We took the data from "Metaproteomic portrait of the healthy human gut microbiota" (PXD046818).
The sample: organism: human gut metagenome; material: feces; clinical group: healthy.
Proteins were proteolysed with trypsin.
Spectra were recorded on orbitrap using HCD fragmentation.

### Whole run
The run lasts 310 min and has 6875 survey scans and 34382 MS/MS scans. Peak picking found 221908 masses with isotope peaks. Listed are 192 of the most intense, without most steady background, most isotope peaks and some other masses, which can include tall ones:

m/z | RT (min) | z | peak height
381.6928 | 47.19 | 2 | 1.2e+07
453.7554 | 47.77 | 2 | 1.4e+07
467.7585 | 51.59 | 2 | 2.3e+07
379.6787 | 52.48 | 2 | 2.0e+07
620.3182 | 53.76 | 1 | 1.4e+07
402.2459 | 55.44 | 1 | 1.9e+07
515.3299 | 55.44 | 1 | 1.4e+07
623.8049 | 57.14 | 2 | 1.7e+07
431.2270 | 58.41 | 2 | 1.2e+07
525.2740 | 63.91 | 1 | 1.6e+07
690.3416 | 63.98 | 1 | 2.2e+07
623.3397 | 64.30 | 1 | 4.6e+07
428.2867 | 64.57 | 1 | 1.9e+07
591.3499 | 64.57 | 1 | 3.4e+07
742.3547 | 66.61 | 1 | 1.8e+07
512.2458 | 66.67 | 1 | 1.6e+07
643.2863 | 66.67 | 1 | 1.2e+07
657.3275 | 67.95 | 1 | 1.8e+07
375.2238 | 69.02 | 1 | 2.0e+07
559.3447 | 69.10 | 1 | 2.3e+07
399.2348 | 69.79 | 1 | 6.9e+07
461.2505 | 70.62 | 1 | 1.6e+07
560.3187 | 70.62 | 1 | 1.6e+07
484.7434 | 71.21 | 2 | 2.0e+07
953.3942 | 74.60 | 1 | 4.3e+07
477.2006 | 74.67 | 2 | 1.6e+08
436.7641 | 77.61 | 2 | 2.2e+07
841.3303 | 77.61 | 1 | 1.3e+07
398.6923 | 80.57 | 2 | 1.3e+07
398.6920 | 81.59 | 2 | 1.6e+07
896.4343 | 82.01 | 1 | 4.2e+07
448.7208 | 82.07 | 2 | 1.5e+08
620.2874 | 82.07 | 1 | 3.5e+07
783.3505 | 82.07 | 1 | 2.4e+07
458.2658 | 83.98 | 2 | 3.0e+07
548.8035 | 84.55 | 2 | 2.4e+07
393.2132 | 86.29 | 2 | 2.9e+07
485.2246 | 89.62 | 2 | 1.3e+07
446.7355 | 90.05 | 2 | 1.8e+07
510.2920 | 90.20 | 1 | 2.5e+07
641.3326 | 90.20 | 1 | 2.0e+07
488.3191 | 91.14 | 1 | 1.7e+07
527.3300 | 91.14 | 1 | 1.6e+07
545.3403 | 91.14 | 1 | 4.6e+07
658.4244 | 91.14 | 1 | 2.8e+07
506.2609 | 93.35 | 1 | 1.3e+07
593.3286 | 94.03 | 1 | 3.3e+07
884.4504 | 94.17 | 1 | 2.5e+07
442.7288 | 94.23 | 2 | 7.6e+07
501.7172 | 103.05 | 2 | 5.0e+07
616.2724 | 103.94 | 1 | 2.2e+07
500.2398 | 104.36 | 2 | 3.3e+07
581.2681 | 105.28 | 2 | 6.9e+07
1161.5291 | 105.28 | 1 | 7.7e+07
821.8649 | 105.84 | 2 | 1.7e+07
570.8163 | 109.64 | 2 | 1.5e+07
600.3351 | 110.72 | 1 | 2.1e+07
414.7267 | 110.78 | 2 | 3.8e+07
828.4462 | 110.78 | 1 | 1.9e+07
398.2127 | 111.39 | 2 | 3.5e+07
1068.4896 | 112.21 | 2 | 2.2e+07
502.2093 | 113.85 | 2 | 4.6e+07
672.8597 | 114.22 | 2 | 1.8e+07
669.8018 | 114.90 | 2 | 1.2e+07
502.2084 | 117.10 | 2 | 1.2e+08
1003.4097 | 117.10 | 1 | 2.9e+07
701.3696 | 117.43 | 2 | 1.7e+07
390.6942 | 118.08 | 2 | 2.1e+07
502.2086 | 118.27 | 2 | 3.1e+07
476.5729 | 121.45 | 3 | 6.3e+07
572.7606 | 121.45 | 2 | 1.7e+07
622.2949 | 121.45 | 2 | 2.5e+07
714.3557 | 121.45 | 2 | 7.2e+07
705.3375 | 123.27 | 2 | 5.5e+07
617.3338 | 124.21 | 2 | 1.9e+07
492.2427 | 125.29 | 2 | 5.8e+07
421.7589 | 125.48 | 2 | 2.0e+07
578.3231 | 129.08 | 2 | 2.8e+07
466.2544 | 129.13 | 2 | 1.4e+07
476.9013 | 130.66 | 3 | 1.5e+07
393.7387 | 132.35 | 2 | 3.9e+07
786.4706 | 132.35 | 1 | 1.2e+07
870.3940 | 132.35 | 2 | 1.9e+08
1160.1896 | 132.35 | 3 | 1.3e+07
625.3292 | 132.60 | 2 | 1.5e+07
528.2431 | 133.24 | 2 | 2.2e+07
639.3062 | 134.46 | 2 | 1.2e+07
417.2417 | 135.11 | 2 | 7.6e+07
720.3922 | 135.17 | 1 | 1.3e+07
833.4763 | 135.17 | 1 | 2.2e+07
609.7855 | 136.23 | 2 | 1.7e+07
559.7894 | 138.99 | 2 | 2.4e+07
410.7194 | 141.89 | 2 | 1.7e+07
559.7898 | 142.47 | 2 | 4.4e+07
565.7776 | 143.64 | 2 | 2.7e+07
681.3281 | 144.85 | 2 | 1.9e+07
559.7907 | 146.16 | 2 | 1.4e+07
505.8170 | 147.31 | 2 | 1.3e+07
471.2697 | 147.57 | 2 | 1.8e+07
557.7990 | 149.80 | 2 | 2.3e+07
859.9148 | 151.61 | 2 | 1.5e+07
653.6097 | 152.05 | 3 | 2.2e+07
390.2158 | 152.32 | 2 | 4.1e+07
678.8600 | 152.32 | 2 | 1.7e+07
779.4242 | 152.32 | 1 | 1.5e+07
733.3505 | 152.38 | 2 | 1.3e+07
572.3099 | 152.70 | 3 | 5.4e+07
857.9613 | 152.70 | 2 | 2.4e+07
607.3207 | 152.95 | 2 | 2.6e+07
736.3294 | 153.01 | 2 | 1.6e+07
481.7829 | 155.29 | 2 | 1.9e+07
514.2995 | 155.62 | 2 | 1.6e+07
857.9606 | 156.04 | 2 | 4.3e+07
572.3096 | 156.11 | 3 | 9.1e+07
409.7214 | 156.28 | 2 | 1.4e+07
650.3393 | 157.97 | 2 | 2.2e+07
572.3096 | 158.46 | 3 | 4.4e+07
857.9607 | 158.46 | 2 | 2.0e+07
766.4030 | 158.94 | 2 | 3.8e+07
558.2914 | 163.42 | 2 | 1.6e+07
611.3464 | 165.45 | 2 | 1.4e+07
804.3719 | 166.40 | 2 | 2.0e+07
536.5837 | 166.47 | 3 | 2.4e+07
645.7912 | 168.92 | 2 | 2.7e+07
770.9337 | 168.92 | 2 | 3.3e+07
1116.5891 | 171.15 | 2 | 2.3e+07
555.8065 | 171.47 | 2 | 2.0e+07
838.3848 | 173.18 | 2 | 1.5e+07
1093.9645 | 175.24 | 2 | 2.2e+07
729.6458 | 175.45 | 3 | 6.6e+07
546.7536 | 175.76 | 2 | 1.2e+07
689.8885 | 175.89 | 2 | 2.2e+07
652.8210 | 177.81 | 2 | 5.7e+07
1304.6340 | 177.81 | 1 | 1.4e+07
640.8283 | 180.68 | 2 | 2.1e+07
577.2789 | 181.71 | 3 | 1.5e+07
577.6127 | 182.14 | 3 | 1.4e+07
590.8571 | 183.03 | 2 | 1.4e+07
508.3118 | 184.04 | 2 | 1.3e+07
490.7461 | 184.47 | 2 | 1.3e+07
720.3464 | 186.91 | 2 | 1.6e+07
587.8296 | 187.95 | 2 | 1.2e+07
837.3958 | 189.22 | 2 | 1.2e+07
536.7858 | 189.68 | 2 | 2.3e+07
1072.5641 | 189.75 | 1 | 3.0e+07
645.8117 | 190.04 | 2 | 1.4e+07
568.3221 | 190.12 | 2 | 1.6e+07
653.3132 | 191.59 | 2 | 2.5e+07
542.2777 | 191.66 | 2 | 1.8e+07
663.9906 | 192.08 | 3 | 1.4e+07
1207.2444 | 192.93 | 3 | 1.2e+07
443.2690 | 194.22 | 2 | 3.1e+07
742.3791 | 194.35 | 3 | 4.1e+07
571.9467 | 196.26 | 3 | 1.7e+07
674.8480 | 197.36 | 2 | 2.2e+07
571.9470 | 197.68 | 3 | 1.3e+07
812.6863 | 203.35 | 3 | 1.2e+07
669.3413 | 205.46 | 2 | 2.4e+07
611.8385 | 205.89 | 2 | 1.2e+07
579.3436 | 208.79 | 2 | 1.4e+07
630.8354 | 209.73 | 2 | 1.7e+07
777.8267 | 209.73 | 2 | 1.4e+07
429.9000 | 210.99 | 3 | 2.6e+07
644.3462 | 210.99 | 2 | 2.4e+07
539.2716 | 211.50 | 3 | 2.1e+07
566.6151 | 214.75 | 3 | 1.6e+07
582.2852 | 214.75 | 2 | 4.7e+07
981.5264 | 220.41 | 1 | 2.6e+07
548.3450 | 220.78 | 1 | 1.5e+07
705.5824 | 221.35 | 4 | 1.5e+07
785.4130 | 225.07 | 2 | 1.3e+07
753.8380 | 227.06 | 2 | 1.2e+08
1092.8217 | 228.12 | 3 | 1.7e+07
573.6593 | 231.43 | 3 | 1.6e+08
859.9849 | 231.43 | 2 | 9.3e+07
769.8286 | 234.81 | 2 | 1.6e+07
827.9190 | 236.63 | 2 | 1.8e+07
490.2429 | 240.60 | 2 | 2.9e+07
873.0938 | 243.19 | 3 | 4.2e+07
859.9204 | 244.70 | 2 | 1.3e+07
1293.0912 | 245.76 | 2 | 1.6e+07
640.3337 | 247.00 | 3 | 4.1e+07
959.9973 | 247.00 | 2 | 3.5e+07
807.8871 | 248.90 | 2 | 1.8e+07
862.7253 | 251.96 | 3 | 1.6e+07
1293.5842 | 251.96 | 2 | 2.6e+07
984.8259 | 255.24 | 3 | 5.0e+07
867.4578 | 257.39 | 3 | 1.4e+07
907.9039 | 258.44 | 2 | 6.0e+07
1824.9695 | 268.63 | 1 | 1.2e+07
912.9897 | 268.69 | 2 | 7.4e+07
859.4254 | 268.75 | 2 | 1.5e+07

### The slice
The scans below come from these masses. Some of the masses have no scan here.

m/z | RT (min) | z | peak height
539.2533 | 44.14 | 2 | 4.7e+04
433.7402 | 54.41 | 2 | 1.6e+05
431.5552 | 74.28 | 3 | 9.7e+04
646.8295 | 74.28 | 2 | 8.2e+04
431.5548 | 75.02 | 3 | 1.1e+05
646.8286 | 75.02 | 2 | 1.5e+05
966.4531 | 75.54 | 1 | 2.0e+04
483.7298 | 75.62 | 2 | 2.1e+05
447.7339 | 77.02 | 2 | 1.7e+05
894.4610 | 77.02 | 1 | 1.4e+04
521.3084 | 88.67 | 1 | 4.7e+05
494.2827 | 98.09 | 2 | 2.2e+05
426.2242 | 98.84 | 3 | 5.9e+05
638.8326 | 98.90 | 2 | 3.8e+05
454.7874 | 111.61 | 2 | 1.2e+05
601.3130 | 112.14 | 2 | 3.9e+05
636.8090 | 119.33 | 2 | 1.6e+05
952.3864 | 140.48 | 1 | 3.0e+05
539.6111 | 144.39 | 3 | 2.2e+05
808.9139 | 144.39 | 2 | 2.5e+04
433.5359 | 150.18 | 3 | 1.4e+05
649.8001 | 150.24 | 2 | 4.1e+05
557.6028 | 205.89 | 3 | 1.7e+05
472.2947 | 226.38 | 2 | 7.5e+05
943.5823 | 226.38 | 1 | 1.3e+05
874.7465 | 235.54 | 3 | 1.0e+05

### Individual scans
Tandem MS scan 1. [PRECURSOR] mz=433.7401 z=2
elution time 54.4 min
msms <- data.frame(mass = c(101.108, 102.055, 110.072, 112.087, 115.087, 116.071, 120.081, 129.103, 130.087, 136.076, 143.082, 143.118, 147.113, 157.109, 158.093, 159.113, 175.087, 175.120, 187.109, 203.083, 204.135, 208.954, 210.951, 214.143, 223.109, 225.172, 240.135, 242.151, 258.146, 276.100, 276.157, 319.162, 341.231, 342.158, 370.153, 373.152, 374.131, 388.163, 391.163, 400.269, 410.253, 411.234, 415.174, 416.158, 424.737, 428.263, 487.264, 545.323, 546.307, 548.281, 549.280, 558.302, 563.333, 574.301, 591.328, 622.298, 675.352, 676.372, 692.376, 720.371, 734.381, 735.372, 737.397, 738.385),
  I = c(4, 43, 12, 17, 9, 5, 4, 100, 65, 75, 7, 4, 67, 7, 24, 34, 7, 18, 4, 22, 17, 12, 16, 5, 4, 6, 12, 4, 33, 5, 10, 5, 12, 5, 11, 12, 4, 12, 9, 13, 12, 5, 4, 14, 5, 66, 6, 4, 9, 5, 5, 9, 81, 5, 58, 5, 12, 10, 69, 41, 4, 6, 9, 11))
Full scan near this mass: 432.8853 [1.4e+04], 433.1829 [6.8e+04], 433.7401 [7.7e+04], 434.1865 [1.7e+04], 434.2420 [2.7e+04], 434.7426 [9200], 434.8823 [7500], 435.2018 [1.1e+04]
Candidate: RLASYEK (98%)
Assigned peaks: 101.108 (imm K); 102.055 (imm E); 112.087 (imm R-NH3); 129.103 (y1-H2O+); 130.087 (y1-NH3+); 136.076 (imm Y); 147.113 (y1+); 258.146 (y2-H2O+); 276.157 (y2+); 341.231 (b3+); 400.269 (a4+); 410.253 (b4-H2O+); 411.234 (b4-NH3+); 424.737 (parent-H2O++); 428.263 (b4+); 563.333 (a5+); 574.301 (b5-NH3+); 591.328 (b5+); 692.376 (a6+); 720.371 (b6+)

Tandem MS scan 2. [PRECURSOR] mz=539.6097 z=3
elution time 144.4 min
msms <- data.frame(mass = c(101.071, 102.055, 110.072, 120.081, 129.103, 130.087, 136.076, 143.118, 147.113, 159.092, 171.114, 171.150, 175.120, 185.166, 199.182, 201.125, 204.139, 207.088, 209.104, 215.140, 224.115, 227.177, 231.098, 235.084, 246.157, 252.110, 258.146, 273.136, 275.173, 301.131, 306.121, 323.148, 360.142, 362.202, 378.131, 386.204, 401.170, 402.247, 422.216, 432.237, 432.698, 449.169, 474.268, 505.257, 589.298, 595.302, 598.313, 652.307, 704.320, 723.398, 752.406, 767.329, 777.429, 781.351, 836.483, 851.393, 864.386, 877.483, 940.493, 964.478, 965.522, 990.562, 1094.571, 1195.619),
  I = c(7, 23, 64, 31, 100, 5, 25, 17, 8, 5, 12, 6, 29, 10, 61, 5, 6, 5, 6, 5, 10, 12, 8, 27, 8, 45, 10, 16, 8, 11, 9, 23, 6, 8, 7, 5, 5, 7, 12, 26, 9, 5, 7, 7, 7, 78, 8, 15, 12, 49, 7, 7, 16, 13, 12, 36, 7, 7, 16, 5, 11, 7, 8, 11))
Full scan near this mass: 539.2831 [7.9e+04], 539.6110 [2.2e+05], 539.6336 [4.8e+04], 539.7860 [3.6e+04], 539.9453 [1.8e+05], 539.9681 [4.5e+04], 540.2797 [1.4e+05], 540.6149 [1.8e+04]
Candidate: NHAVTEEIKYWAR (99%)
Assigned peaks: 102.055 (imm E); 110.072 (imm H); 136.076 (imm Y); 143.118 (AV-CO internal); 159.092 (imm W); 171.114 (AV internal); 175.120 (y1+); 201.125 (VT internal); 209.104 (HA internal); 224.115 (a2+); 231.098 (TE internal); 235.084 (b2-NH3+); 246.157 (y2+); 252.110 (b2+); 306.121 (b3-NH3+); 323.148 (b3+); 360.142 (TEE internal); 362.202 (y5++); 422.216 (b4+); 432.237 (y3+); 505.257 (b5-H2O+); 595.302 (y4+); 598.313 (y9++); 652.307 (b6+); 723.398 (y5+); 781.351 (b7+); 836.483 (y6+); 965.522 (y7+); 1094.571 (y8+); 1195.619 (y9+)

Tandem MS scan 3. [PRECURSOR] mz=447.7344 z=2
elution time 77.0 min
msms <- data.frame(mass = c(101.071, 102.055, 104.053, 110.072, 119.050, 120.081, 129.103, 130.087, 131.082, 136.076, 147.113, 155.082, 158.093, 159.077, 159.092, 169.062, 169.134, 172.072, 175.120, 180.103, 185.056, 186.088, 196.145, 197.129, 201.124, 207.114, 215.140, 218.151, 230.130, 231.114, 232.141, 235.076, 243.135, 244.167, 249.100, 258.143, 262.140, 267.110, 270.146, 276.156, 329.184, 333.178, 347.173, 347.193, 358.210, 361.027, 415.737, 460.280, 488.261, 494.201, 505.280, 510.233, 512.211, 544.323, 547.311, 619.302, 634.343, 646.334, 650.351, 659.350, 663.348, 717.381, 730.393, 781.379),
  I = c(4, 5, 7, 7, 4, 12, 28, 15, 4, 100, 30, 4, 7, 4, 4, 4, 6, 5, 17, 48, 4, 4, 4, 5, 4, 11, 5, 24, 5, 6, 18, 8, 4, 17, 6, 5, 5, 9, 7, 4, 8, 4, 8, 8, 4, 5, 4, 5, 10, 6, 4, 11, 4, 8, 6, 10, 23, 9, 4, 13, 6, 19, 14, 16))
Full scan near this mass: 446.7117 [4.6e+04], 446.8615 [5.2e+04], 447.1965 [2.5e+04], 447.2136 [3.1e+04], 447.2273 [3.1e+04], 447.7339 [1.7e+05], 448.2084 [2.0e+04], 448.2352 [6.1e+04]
Candidate: IM(ox)SSLEAK (99%)
Assigned peaks: 102.055 (imm E); 104.053 (imm M); 129.103 (y1-H2O+); 130.087 (y1-NH3+); 147.113 (y1+); 197.129 (b2-CH4SO+); 201.124 (y2-NH3+); 218.151 (y2+); 329.184 (y3-H2O+); 347.193 (y3+); 415.737 (parent-CH4SO++); 460.280 (y4+); 547.311 (y5+); 634.343 (y6+); 717.381 (y7-CH4SO+); 781.379 (y7+)

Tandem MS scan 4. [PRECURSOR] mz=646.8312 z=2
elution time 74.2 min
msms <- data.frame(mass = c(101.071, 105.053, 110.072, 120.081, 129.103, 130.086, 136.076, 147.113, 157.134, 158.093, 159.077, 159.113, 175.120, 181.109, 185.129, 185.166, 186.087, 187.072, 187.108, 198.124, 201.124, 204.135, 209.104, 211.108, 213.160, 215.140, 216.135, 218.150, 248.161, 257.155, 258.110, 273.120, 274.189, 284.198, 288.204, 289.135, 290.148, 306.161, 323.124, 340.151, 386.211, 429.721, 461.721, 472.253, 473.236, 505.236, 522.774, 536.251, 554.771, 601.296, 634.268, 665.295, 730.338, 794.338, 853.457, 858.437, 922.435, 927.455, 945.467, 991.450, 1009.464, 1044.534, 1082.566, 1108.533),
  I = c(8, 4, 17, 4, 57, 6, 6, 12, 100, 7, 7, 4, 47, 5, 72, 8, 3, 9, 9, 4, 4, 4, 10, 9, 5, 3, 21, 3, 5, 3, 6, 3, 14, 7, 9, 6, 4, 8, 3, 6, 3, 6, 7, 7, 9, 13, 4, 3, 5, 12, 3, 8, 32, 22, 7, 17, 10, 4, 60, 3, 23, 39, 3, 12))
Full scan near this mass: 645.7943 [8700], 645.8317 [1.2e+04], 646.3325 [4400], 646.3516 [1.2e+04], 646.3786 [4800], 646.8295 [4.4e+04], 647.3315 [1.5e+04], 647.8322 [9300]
Candidate: AIVSKEEM(ox)VDR (99%)
Assigned peaks: 157.134 (a2+); 158.093 (y1-NH3+); 159.113 (VS-CO internal); 175.120 (y1+); 185.129 (b2+); 185.166 (IV-CO internal); 187.108 (VS internal); 198.124 (SK-H2O internal); 213.160 (IV internal); 216.135 (SK internal); 273.120 (y2-NH3+); 284.198 (b3+); 290.148 (y2+); 429.721 (y7-CH4SO++); 461.721 (y7++); 472.253 (y4-CH4SO+); 473.236 (y8-CH4SO++); 505.236 (y8++); 522.774 (y9-CH4SO++); 536.251 (y4+); 554.771 (y9++); 601.296 (y5-CH4SO+); 665.295 (y5+); 730.338 (y6-CH4SO+); 794.338 (y6+); 858.437 (y7-CH4SO+); 922.435 (y7+); 945.467 (y8-CH4SO+); 991.450 (y8-H2O+); 1009.464 (y8+); 1044.534 (y9-CH4SO+); 1108.533 (y9+)

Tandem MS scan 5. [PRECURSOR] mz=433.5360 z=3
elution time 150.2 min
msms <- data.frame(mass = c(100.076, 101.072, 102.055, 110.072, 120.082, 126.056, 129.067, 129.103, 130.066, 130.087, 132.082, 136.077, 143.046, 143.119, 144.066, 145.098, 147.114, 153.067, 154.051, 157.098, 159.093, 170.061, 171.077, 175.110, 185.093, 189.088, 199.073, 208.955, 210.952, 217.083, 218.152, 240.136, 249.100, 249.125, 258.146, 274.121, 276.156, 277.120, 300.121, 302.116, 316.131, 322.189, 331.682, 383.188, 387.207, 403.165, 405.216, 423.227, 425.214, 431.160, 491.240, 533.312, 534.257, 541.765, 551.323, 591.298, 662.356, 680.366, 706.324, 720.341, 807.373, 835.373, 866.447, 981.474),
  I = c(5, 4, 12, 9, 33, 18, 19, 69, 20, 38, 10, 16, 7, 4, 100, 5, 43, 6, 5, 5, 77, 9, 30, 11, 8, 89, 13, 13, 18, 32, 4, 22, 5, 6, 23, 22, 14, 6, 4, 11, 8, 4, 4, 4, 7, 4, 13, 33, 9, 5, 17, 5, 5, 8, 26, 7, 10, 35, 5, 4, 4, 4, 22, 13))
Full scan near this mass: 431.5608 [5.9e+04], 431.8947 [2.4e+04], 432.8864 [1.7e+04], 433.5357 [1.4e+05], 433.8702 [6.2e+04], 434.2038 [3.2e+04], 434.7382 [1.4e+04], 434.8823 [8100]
Candidate: DTTDWEKFEK (99%)
Assigned peaks: 102.055 (imm E); 120.082 (imm F); 129.103 (y1-H2O+); 130.087 (y1-NH3+); 147.114 (y1+); 159.093 (imm W); 189.088 (a2+); 199.073 (b2-H2O+); 217.083 (b2+); 249.125 (FE-CO internal); 258.146 (y2-H2O+); 274.121 (DW-CO internal); 276.156 (y2+); 277.120 (FE internal); 300.121 (b3-H2O+); 302.116 (DW internal); 316.131 (WE internal); 331.682 (y5-H2O++); 403.165 (TDW internal); 405.216 (y3-H2O+); 423.227 (y3+); 425.214 (y6-NH3++); 431.160 (DWE internal); 491.240 (y7++); 533.312 (y4-H2O+); 534.257 (EKFE internal); 541.765 (y8++); 551.323 (y4+); 591.298 (WEKF internal); 662.356 (y5-H2O+); 680.366 (y5+); 866.447 (y6+); 981.474 (y7+)

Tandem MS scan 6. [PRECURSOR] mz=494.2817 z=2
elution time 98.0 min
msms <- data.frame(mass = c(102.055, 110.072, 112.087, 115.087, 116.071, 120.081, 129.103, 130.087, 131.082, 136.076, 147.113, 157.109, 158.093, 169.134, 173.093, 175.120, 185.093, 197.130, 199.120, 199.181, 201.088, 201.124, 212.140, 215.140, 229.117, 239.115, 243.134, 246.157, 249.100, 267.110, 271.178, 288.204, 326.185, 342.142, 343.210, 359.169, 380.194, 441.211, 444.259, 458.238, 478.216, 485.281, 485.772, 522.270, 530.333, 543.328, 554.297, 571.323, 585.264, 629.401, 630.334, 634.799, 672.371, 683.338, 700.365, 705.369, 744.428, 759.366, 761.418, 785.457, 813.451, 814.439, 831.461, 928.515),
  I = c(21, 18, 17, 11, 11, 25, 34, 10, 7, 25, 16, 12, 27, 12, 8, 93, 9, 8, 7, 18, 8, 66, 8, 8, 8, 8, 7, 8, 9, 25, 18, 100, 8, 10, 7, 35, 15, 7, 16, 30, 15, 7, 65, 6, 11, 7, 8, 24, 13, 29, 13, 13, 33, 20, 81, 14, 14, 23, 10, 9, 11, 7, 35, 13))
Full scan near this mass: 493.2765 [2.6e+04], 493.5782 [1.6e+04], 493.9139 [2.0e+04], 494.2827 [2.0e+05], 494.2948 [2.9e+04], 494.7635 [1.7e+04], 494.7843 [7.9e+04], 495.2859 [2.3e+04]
Candidate: RSDVIEIR (99%)
Assigned peaks: 102.055 (imm E); 112.087 (imm R-NH3); 157.109 (y1-H2O+); 158.093 (y1-NH3+); 175.120 (y1+); 215.140 (IE-CO internal); 243.134 (IE internal); 271.178 (y2-NH3+); 288.204 (y2+); 342.142 (b3-NH3+); 359.169 (b3+); 441.211 (b4-NH3+); 458.238 (b4+); 485.281 (parent-H2O++); 485.772 (parent-NH3++); 530.333 (y4+); 543.328 (a5+); 554.297 (b5-NH3+); 571.323 (b5+); 629.401 (y5+); 672.371 (a6+); 683.338 (b6-NH3+); 700.365 (b6+); 744.428 (y6+); 785.457 (a7+); 813.451 (b7+); 814.439 (y7-NH3+); 831.461 (y7+)

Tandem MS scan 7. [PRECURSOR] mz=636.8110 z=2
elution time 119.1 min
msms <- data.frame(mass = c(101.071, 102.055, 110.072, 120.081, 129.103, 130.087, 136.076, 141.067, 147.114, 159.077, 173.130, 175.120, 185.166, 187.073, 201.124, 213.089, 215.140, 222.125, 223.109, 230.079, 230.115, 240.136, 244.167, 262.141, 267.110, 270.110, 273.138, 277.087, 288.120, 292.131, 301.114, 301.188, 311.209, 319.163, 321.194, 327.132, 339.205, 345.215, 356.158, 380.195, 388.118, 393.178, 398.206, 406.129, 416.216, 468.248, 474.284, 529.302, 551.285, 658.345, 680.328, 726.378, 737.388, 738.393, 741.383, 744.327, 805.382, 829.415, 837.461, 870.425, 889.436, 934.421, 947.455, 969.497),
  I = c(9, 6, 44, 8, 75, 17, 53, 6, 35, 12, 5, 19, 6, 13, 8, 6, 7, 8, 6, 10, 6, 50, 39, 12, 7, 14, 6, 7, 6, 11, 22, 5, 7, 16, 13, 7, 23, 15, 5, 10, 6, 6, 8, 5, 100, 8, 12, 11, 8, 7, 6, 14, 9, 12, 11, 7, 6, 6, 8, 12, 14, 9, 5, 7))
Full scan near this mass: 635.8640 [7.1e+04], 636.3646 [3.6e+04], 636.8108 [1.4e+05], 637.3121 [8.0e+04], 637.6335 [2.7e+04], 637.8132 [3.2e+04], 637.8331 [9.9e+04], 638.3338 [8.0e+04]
Candidate: (pyro)-QKVEM(ox)ELPGDK (99%)
Assigned peaks: 101.071 (imm Q); 102.055 (imm E); 129.103 (y1-H2O+); 130.087 (y1-NH3+); 147.114 (y1+); 222.125 (b2-H2O+); 223.109 (b2-NH3+); 240.136 (b2+); 262.141 (y2+); 270.110 (PGD internal); 311.209 (a3+); 319.163 (y3+); 321.194 (b3-H2O+); 339.205 (b3+); 388.118 (EM(ox)E-H2O internal); 398.206 (y4-H2O+); 406.129 (EM(ox)E internal); 416.216 (y4+); 468.248 (b4+); 529.302 (y5+); 551.285 (b5-CH4SO+); 658.345 (y6+); 680.328 (b6-CH4SO+); 741.383 (y7-CH4SO+); 744.327 (b6+); 805.382 (y7+); 870.425 (y8-CH4SO+); 934.421 (y8+); 969.497 (y9-CH4SO+)

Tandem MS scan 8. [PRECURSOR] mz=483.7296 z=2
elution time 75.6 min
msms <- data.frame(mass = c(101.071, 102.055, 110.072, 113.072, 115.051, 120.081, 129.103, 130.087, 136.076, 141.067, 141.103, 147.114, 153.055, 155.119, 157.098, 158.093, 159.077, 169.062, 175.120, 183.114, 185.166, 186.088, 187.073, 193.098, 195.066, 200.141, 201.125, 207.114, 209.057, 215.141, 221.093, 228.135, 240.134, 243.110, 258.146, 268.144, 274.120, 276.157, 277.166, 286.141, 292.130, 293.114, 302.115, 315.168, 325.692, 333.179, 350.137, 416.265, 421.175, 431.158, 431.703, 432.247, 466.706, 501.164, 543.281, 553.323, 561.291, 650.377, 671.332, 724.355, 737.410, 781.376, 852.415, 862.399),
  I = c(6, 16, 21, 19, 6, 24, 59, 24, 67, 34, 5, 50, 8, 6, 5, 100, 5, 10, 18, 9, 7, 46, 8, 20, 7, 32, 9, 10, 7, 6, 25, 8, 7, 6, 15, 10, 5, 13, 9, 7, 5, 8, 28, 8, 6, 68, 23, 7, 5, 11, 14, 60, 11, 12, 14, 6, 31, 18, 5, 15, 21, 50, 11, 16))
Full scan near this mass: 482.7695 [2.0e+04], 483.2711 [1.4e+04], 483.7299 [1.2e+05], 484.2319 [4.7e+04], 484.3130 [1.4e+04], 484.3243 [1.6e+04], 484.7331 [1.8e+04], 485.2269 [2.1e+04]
Candidate: NAGYEVGEK (99%)
Assigned peaks: 102.055 (imm E); 129.103 (y1-H2O+); 130.087 (y1-NH3+); 136.076 (imm Y); 147.114 (y1+); 157.098 (VG internal); 158.093 (a2+); 159.077 (GE-CO internal); 169.062 (b2-NH3+); 186.088 (b2+); 187.073 (GE internal); 193.098 (GY-CO internal); 221.093 (GY internal); 243.110 (b3+); 258.146 (y2-H2O+); 276.157 (y2+); 286.141 (EVG internal); 292.130 (AGY internal); 293.114 (YE internal); 315.168 (y3-H2O+); 333.179 (y3+); 350.137 (GYE internal); 421.175 (AGYE internal); 432.247 (y4+); 543.281 (y5-H2O+); 561.291 (y5+); 724.355 (y6+); 781.376 (y7+); 852.415 (y8+)

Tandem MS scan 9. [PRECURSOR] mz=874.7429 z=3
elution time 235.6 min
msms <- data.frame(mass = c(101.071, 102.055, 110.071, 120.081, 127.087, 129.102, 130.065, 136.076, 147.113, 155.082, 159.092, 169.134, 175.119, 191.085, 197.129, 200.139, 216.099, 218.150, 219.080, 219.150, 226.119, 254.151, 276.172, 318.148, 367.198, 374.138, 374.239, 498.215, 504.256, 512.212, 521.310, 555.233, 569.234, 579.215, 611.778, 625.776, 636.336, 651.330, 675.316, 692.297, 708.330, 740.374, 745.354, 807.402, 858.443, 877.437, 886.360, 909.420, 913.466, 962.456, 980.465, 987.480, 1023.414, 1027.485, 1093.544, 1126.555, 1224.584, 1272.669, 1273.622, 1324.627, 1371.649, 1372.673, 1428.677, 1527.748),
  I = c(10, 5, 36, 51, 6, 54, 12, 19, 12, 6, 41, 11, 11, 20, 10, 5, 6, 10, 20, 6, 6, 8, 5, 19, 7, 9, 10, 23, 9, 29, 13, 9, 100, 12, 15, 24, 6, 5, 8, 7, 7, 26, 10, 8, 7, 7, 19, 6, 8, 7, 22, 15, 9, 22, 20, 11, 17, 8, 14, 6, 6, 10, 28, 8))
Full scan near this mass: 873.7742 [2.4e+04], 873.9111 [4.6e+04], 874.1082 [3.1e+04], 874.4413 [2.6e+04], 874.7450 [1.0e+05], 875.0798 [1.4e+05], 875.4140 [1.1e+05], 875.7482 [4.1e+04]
Candidate: no peptide assigned

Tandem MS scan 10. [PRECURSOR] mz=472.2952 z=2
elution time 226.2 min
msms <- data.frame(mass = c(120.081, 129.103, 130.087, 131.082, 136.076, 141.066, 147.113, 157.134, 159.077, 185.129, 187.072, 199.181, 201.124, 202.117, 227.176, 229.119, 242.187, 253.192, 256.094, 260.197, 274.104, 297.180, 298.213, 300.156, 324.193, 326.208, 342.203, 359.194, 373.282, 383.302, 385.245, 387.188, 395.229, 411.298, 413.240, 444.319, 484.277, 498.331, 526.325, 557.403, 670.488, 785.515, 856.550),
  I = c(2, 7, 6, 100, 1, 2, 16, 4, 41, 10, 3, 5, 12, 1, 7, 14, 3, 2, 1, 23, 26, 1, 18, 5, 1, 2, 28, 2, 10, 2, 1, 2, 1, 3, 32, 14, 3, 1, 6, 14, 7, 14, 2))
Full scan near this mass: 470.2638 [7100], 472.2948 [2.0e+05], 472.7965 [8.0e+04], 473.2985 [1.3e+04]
Candidate: SADLLAILK (99%)
Assigned peaks: 129.103 (y1-H2O+); 130.087 (y1-NH3+); 131.082 (a2+); 141.066 (b2-H2O+); 147.113 (y1+); 157.134 (LA-CO internal); 159.077 (b2+); 185.129 (LA internal); 187.072 (AD internal); 199.181 (LL-CO internal); 201.124 (DL-CO internal); 227.176 (LL internal); 229.119 (DL internal); 242.187 (y2-H2O+); 256.094 (b3-H2O+); 260.197 (y2+); 274.104 (b3+); 298.213 (LLA internal); 300.156 (ADL internal); 342.203 (DLL internal); 359.194 (a4+); 373.282 (y3+); 387.188 (b4+); 411.298 (LLAI internal); 413.240 (ADLL internal); 444.319 (y4+); 557.403 (y5+); 670.488 (y6+); 785.515 (y7+); 856.550 (y8+)

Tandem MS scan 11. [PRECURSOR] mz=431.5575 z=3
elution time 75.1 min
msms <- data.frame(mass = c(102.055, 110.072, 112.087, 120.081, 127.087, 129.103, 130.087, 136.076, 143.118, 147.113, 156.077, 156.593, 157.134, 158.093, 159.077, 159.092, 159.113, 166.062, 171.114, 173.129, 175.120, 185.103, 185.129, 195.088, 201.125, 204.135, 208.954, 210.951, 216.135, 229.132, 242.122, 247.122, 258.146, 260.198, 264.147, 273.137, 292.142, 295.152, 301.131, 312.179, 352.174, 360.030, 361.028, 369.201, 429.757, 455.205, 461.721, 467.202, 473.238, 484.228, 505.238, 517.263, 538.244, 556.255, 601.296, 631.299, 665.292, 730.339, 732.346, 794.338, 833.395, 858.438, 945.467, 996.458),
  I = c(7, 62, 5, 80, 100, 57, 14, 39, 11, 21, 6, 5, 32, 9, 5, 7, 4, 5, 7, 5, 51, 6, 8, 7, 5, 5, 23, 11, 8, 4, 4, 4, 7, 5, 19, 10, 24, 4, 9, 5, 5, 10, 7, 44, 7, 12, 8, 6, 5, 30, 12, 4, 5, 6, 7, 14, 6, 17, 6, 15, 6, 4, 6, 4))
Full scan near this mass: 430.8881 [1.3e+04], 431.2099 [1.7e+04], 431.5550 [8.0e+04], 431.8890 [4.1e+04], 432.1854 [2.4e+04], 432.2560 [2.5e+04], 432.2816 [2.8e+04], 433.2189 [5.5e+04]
Same neutral mass as scan 4, at another charge. Shared peaks include that scan's b2+, y1+, y5+, y6+, y7++ and y8++.
Candidate: AIVSKEEM(ox)VDR (90%)
Assigned peaks: 102.055 (imm E); 112.087 (imm R-NH3); 157.134 (a2+); 158.093 (y1-NH3+); 175.120 (y1+); 185.129 (b2+); 461.721 (y7++); 473.238 (y8-CH4SO++); 505.238 (y8++); 601.296 (y5-CH4SO+); 665.292 (y5+); 730.339 (y6-CH4SO+); 794.338 (y6+); 858.438 (y7-CH4SO+); 945.467 (y8-CH4SO+)

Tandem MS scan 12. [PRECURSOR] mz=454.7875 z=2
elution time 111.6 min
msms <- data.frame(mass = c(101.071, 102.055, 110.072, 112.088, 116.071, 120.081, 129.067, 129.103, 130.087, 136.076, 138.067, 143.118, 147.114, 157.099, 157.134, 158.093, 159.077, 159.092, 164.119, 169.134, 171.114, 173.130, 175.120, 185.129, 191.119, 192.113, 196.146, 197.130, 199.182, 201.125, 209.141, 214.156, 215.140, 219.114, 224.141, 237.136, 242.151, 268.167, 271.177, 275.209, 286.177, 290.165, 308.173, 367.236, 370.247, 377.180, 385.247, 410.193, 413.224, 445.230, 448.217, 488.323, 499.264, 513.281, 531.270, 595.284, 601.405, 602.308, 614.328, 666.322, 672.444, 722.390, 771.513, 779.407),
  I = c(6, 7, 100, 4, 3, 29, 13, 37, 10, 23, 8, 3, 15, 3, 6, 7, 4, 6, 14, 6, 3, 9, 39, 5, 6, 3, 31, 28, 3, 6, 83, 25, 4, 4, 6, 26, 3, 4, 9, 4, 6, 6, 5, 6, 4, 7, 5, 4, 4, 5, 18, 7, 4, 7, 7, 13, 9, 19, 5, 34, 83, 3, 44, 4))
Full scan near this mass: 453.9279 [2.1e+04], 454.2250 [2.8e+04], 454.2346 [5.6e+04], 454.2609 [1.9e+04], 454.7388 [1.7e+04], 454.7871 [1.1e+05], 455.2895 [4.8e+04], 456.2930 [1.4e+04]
Candidate: HVAITVLR (99%)
Assigned peaks: 110.072 (imm H); 112.088 (imm R-NH3); 143.118 (VA-CO internal); 157.134 (AI-CO internal); 158.093 (y1-NH3+); 171.114 (VA internal); 173.130 (TV-CO internal); 175.120 (y1+); 185.129 (AI internal); 197.130 (IT-H2O internal); 201.125 (TV internal); 209.141 (a2+); 215.140 (IT internal); 237.136 (b2+); 268.167 (AIT-H2O internal); 271.177 (y2-NH3+); 286.177 (AIT internal); 290.165 (b3-H2O+); 308.173 (b3+); 370.247 (y3-NH3+); 385.247 (VAIT internal); 488.323 (y4+); 601.405 (y5+); 672.444 (y6+); 771.513 (y7+)

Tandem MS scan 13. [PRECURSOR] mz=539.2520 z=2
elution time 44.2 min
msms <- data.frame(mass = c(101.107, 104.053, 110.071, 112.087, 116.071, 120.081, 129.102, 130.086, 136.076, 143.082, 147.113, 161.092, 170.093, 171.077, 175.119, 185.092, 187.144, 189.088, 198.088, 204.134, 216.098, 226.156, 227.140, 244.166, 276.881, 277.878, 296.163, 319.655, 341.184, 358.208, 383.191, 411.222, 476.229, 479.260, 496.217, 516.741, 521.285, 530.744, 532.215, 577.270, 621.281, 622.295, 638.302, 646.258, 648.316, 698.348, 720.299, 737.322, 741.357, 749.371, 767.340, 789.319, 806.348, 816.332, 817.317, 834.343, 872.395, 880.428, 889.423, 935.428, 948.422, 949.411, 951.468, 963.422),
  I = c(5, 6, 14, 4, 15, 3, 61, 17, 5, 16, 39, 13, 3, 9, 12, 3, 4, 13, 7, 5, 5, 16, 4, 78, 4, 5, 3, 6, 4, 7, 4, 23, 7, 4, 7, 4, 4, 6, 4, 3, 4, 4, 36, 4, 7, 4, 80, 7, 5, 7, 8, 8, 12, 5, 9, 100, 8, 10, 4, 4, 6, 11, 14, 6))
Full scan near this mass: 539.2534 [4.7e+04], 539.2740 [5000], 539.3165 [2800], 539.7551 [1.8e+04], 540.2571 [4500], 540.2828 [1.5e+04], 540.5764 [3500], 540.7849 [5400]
Candidate: STMREDNPK (99%)
Assigned peaks: 101.107 (imm K); 104.053 (imm M); 112.087 (imm R-NH3); 129.102 (y1-H2O+); 130.086 (y1-NH3+); 147.113 (y1+); 161.092 (a2+); 171.077 (b2-H2O+); 189.088 (b2+); 226.156 (y2-H2O+); 227.140 (y2-NH3+); 244.166 (y2+); 341.184 (y3-NH3+); 358.208 (y3+); 476.229 (b4+); 530.744 (parent-NH3++); 532.215 (MRED internal); 720.299 (b6+); 741.357 (y6-NH3+); 806.348 (a7+); 816.332 (b7-H2O+); 817.317 (b7-NH3+); 834.343 (b7+); 872.395 (y7-NH3+); 889.423 (y7+)

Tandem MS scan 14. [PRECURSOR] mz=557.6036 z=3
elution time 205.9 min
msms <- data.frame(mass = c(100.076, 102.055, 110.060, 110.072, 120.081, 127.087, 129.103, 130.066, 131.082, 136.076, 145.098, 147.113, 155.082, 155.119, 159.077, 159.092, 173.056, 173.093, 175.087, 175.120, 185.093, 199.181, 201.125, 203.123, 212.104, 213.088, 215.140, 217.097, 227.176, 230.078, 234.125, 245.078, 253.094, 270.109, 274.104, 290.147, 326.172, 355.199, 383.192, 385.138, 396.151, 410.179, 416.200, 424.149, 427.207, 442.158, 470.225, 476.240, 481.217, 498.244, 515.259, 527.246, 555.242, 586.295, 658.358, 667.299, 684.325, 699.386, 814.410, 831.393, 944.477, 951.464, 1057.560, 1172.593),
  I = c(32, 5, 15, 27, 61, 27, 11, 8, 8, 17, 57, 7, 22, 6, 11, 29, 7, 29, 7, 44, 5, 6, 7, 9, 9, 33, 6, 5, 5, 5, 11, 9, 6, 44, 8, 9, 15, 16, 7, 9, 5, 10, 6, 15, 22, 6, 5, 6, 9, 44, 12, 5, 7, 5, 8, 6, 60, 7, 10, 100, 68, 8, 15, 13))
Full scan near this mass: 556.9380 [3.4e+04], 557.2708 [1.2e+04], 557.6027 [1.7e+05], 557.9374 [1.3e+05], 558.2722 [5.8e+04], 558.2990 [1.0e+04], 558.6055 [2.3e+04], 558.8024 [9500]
Candidate: ATGDGPDIIFWAHDR (99%)
Assigned peaks: 110.072 (imm H); 120.081 (imm F); 131.082 (TG-CO internal); 145.098 (a2+); 155.082 (b2-H2O+); 159.077 (TG internal); 159.092 (imm W); 173.056 (GD internal); 173.093 (b2+); 175.120 (y1+); 185.093 (PD-CO internal); 199.181 (II-CO internal); 212.104 (b3-H2O+); 213.088 (PD internal); 227.176 (II internal); 230.078 (GDG internal); 253.094 (HD internal); 270.109 (DGP internal); 274.104 (TGD internal); 290.147 (y2+); 326.172 (PDI internal); 383.192 (GPDI internal); 385.138 (DGPD internal); 410.179 (y3-NH3+); 416.200 (y6++); 427.207 (y3+); 481.217 (y4-NH3+); 498.244 (y4+); 667.299 (y5-NH3+); 684.325 (y5+); 831.393 (y6+); 944.477 (y7+); 1057.560 (y8+); 1172.593 (y9+)

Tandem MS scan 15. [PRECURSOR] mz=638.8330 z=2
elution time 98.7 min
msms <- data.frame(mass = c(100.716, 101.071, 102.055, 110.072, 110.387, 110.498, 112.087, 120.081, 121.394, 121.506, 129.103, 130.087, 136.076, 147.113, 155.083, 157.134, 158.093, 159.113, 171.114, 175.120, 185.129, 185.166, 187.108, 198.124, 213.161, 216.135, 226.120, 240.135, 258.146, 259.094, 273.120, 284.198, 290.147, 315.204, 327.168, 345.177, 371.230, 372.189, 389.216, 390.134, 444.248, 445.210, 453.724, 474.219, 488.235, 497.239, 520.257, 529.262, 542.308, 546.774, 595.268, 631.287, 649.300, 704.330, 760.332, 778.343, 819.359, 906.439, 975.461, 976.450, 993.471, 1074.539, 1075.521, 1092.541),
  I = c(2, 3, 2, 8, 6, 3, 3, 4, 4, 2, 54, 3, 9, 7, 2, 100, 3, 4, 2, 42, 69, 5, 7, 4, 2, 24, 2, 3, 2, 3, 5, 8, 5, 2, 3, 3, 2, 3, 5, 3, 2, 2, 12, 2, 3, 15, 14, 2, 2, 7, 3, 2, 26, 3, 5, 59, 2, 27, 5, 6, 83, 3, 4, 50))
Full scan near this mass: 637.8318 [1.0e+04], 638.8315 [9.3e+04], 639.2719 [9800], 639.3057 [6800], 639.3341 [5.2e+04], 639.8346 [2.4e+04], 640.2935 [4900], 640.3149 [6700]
Against scan 4, this peptide measures about 16.00 Da lighter. Shared peaks include that scan's b2+, b3+, y1+ and y2+. Moved by the same mass, divided by the ion's charge: scan 4's y4+ to 520.257, y5+ to 649.300, y6+ to 778.343, y7+ to 906.439, y7++ to 453.724.
Candidate: AIVSKEEMVDR (99%)
Assigned peaks: 102.055 (imm E); 112.087 (imm R-NH3); 157.134 (a2+); 158.093 (y1-NH3+); 159.113 (VS-CO internal); 175.120 (y1+); 185.129 (b2+); 185.166 (IV-CO internal); 187.108 (VS internal); 198.124 (SK-H2O internal); 213.161 (IV internal); 216.135 (SK internal); 240.135 (KE-H2O internal); 258.146 (KE internal); 259.094 (EE internal); 273.120 (y2-NH3+); 284.198 (b3+); 290.147 (y2+); 315.204 (VSK internal); 327.168 (SKE-H2O internal); 345.177 (SKE internal); 371.230 (b4+); 372.189 (y3-NH3+); 389.216 (y3+); 390.134 (EEM internal); 444.248 (VSKE internal); 445.210 (y7-NH3++); 453.724 (y7++); 474.219 (SKEE internal); 488.235 (y8-H2O++); 497.239 (y8++); 520.257 (y4+); 546.774 (y9++); 631.287 (y5-H2O+); 649.300 (y5+); 760.332 (y6-H2O+); 778.343 (y6+); 906.439 (y7+); 975.461 (y8-H2O+); 976.450 (y8-NH3+); 993.471 (y8+); 1074.539 (y9-H2O+); 1075.521 (y9-NH3+); 1092.541 (y9+)

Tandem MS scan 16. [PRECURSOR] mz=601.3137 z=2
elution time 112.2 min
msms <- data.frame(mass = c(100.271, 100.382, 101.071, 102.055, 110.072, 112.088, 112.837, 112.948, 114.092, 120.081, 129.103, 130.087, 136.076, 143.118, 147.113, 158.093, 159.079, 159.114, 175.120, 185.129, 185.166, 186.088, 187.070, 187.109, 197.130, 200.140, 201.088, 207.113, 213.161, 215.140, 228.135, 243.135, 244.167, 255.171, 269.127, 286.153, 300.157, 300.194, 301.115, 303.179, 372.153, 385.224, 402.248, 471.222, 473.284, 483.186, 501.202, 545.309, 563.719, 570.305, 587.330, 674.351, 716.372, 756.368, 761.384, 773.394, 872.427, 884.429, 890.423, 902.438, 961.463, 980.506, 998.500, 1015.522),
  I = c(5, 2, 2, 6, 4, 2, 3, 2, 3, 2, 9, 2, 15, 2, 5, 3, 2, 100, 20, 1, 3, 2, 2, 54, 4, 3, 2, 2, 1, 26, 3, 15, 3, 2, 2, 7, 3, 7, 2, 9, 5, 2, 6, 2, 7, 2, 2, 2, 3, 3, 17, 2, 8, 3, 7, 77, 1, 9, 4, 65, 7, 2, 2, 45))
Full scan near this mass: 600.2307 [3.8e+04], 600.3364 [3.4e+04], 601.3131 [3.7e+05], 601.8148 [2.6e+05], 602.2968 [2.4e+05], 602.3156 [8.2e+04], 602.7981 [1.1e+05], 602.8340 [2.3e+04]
Candidate: SVLEGENAVQR (99%)
Assigned peaks: 101.071 (imm Q); 102.055 (imm E); 112.088 (imm R-NH3); 158.093 (y1-NH3+); 159.114 (a2+); 175.120 (y1+); 185.166 (VL-CO internal); 186.088 (NA internal); 187.070 (EG internal); 187.109 (b2+); 200.140 (VQ-CO internal); 213.161 (VL internal); 215.140 (LE-CO internal); 228.135 (VQ internal); 243.135 (LE internal); 286.153 (y2-NH3+); 300.157 (LEG internal); 300.194 (b3+); 301.115 (GEN internal); 303.179 (y2+); 372.153 (GENA internal); 385.224 (y3-NH3+); 402.248 (y3+); 473.284 (y4+); 570.305 (y5-NH3+); 587.330 (y5+); 716.372 (y6+); 756.368 (y7-NH3+); 773.394 (y7+); 884.429 (y8-H2O+); 902.438 (y8+); 998.500 (y9-NH3+); 1015.522 (y9+)

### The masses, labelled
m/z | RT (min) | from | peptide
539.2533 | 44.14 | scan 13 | STMREDNPK
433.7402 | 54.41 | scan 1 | RLASYEK
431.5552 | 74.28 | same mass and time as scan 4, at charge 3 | AIVSKEEM(ox)VDR
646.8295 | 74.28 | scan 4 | AIVSKEEM(ox)VDR
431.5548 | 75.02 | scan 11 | AIVSKEEM(ox)VDR
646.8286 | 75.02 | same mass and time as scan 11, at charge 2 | AIVSKEEM(ox)VDR
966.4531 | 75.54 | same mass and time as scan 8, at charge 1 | NAGYEVGEK
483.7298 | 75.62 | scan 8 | NAGYEVGEK
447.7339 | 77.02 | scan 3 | IM(ox)SSLEAK
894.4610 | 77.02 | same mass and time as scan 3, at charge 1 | IM(ox)SSLEAK
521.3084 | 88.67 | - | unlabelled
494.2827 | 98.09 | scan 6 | RSDVIEIR
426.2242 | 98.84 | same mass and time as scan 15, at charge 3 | AIVSKEEMVDR
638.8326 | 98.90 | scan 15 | AIVSKEEMVDR
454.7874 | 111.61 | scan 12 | HVAITVLR
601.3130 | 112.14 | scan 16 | SVLEGENAVQR
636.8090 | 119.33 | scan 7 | (pyro)-QKVEM(ox)ELPGDK
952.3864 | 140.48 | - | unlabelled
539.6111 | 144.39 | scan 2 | NHAVTEEIKYWAR
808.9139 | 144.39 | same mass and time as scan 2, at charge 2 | NHAVTEEIKYWAR
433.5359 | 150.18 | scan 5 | DTTDWEKFEK
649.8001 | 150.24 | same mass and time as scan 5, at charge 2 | DTTDWEKFEK
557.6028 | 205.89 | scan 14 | ATGDGPDIIFWAHDR
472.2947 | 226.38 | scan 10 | SADLLAILK
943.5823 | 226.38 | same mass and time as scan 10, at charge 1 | SADLLAILK
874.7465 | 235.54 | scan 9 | unlabelled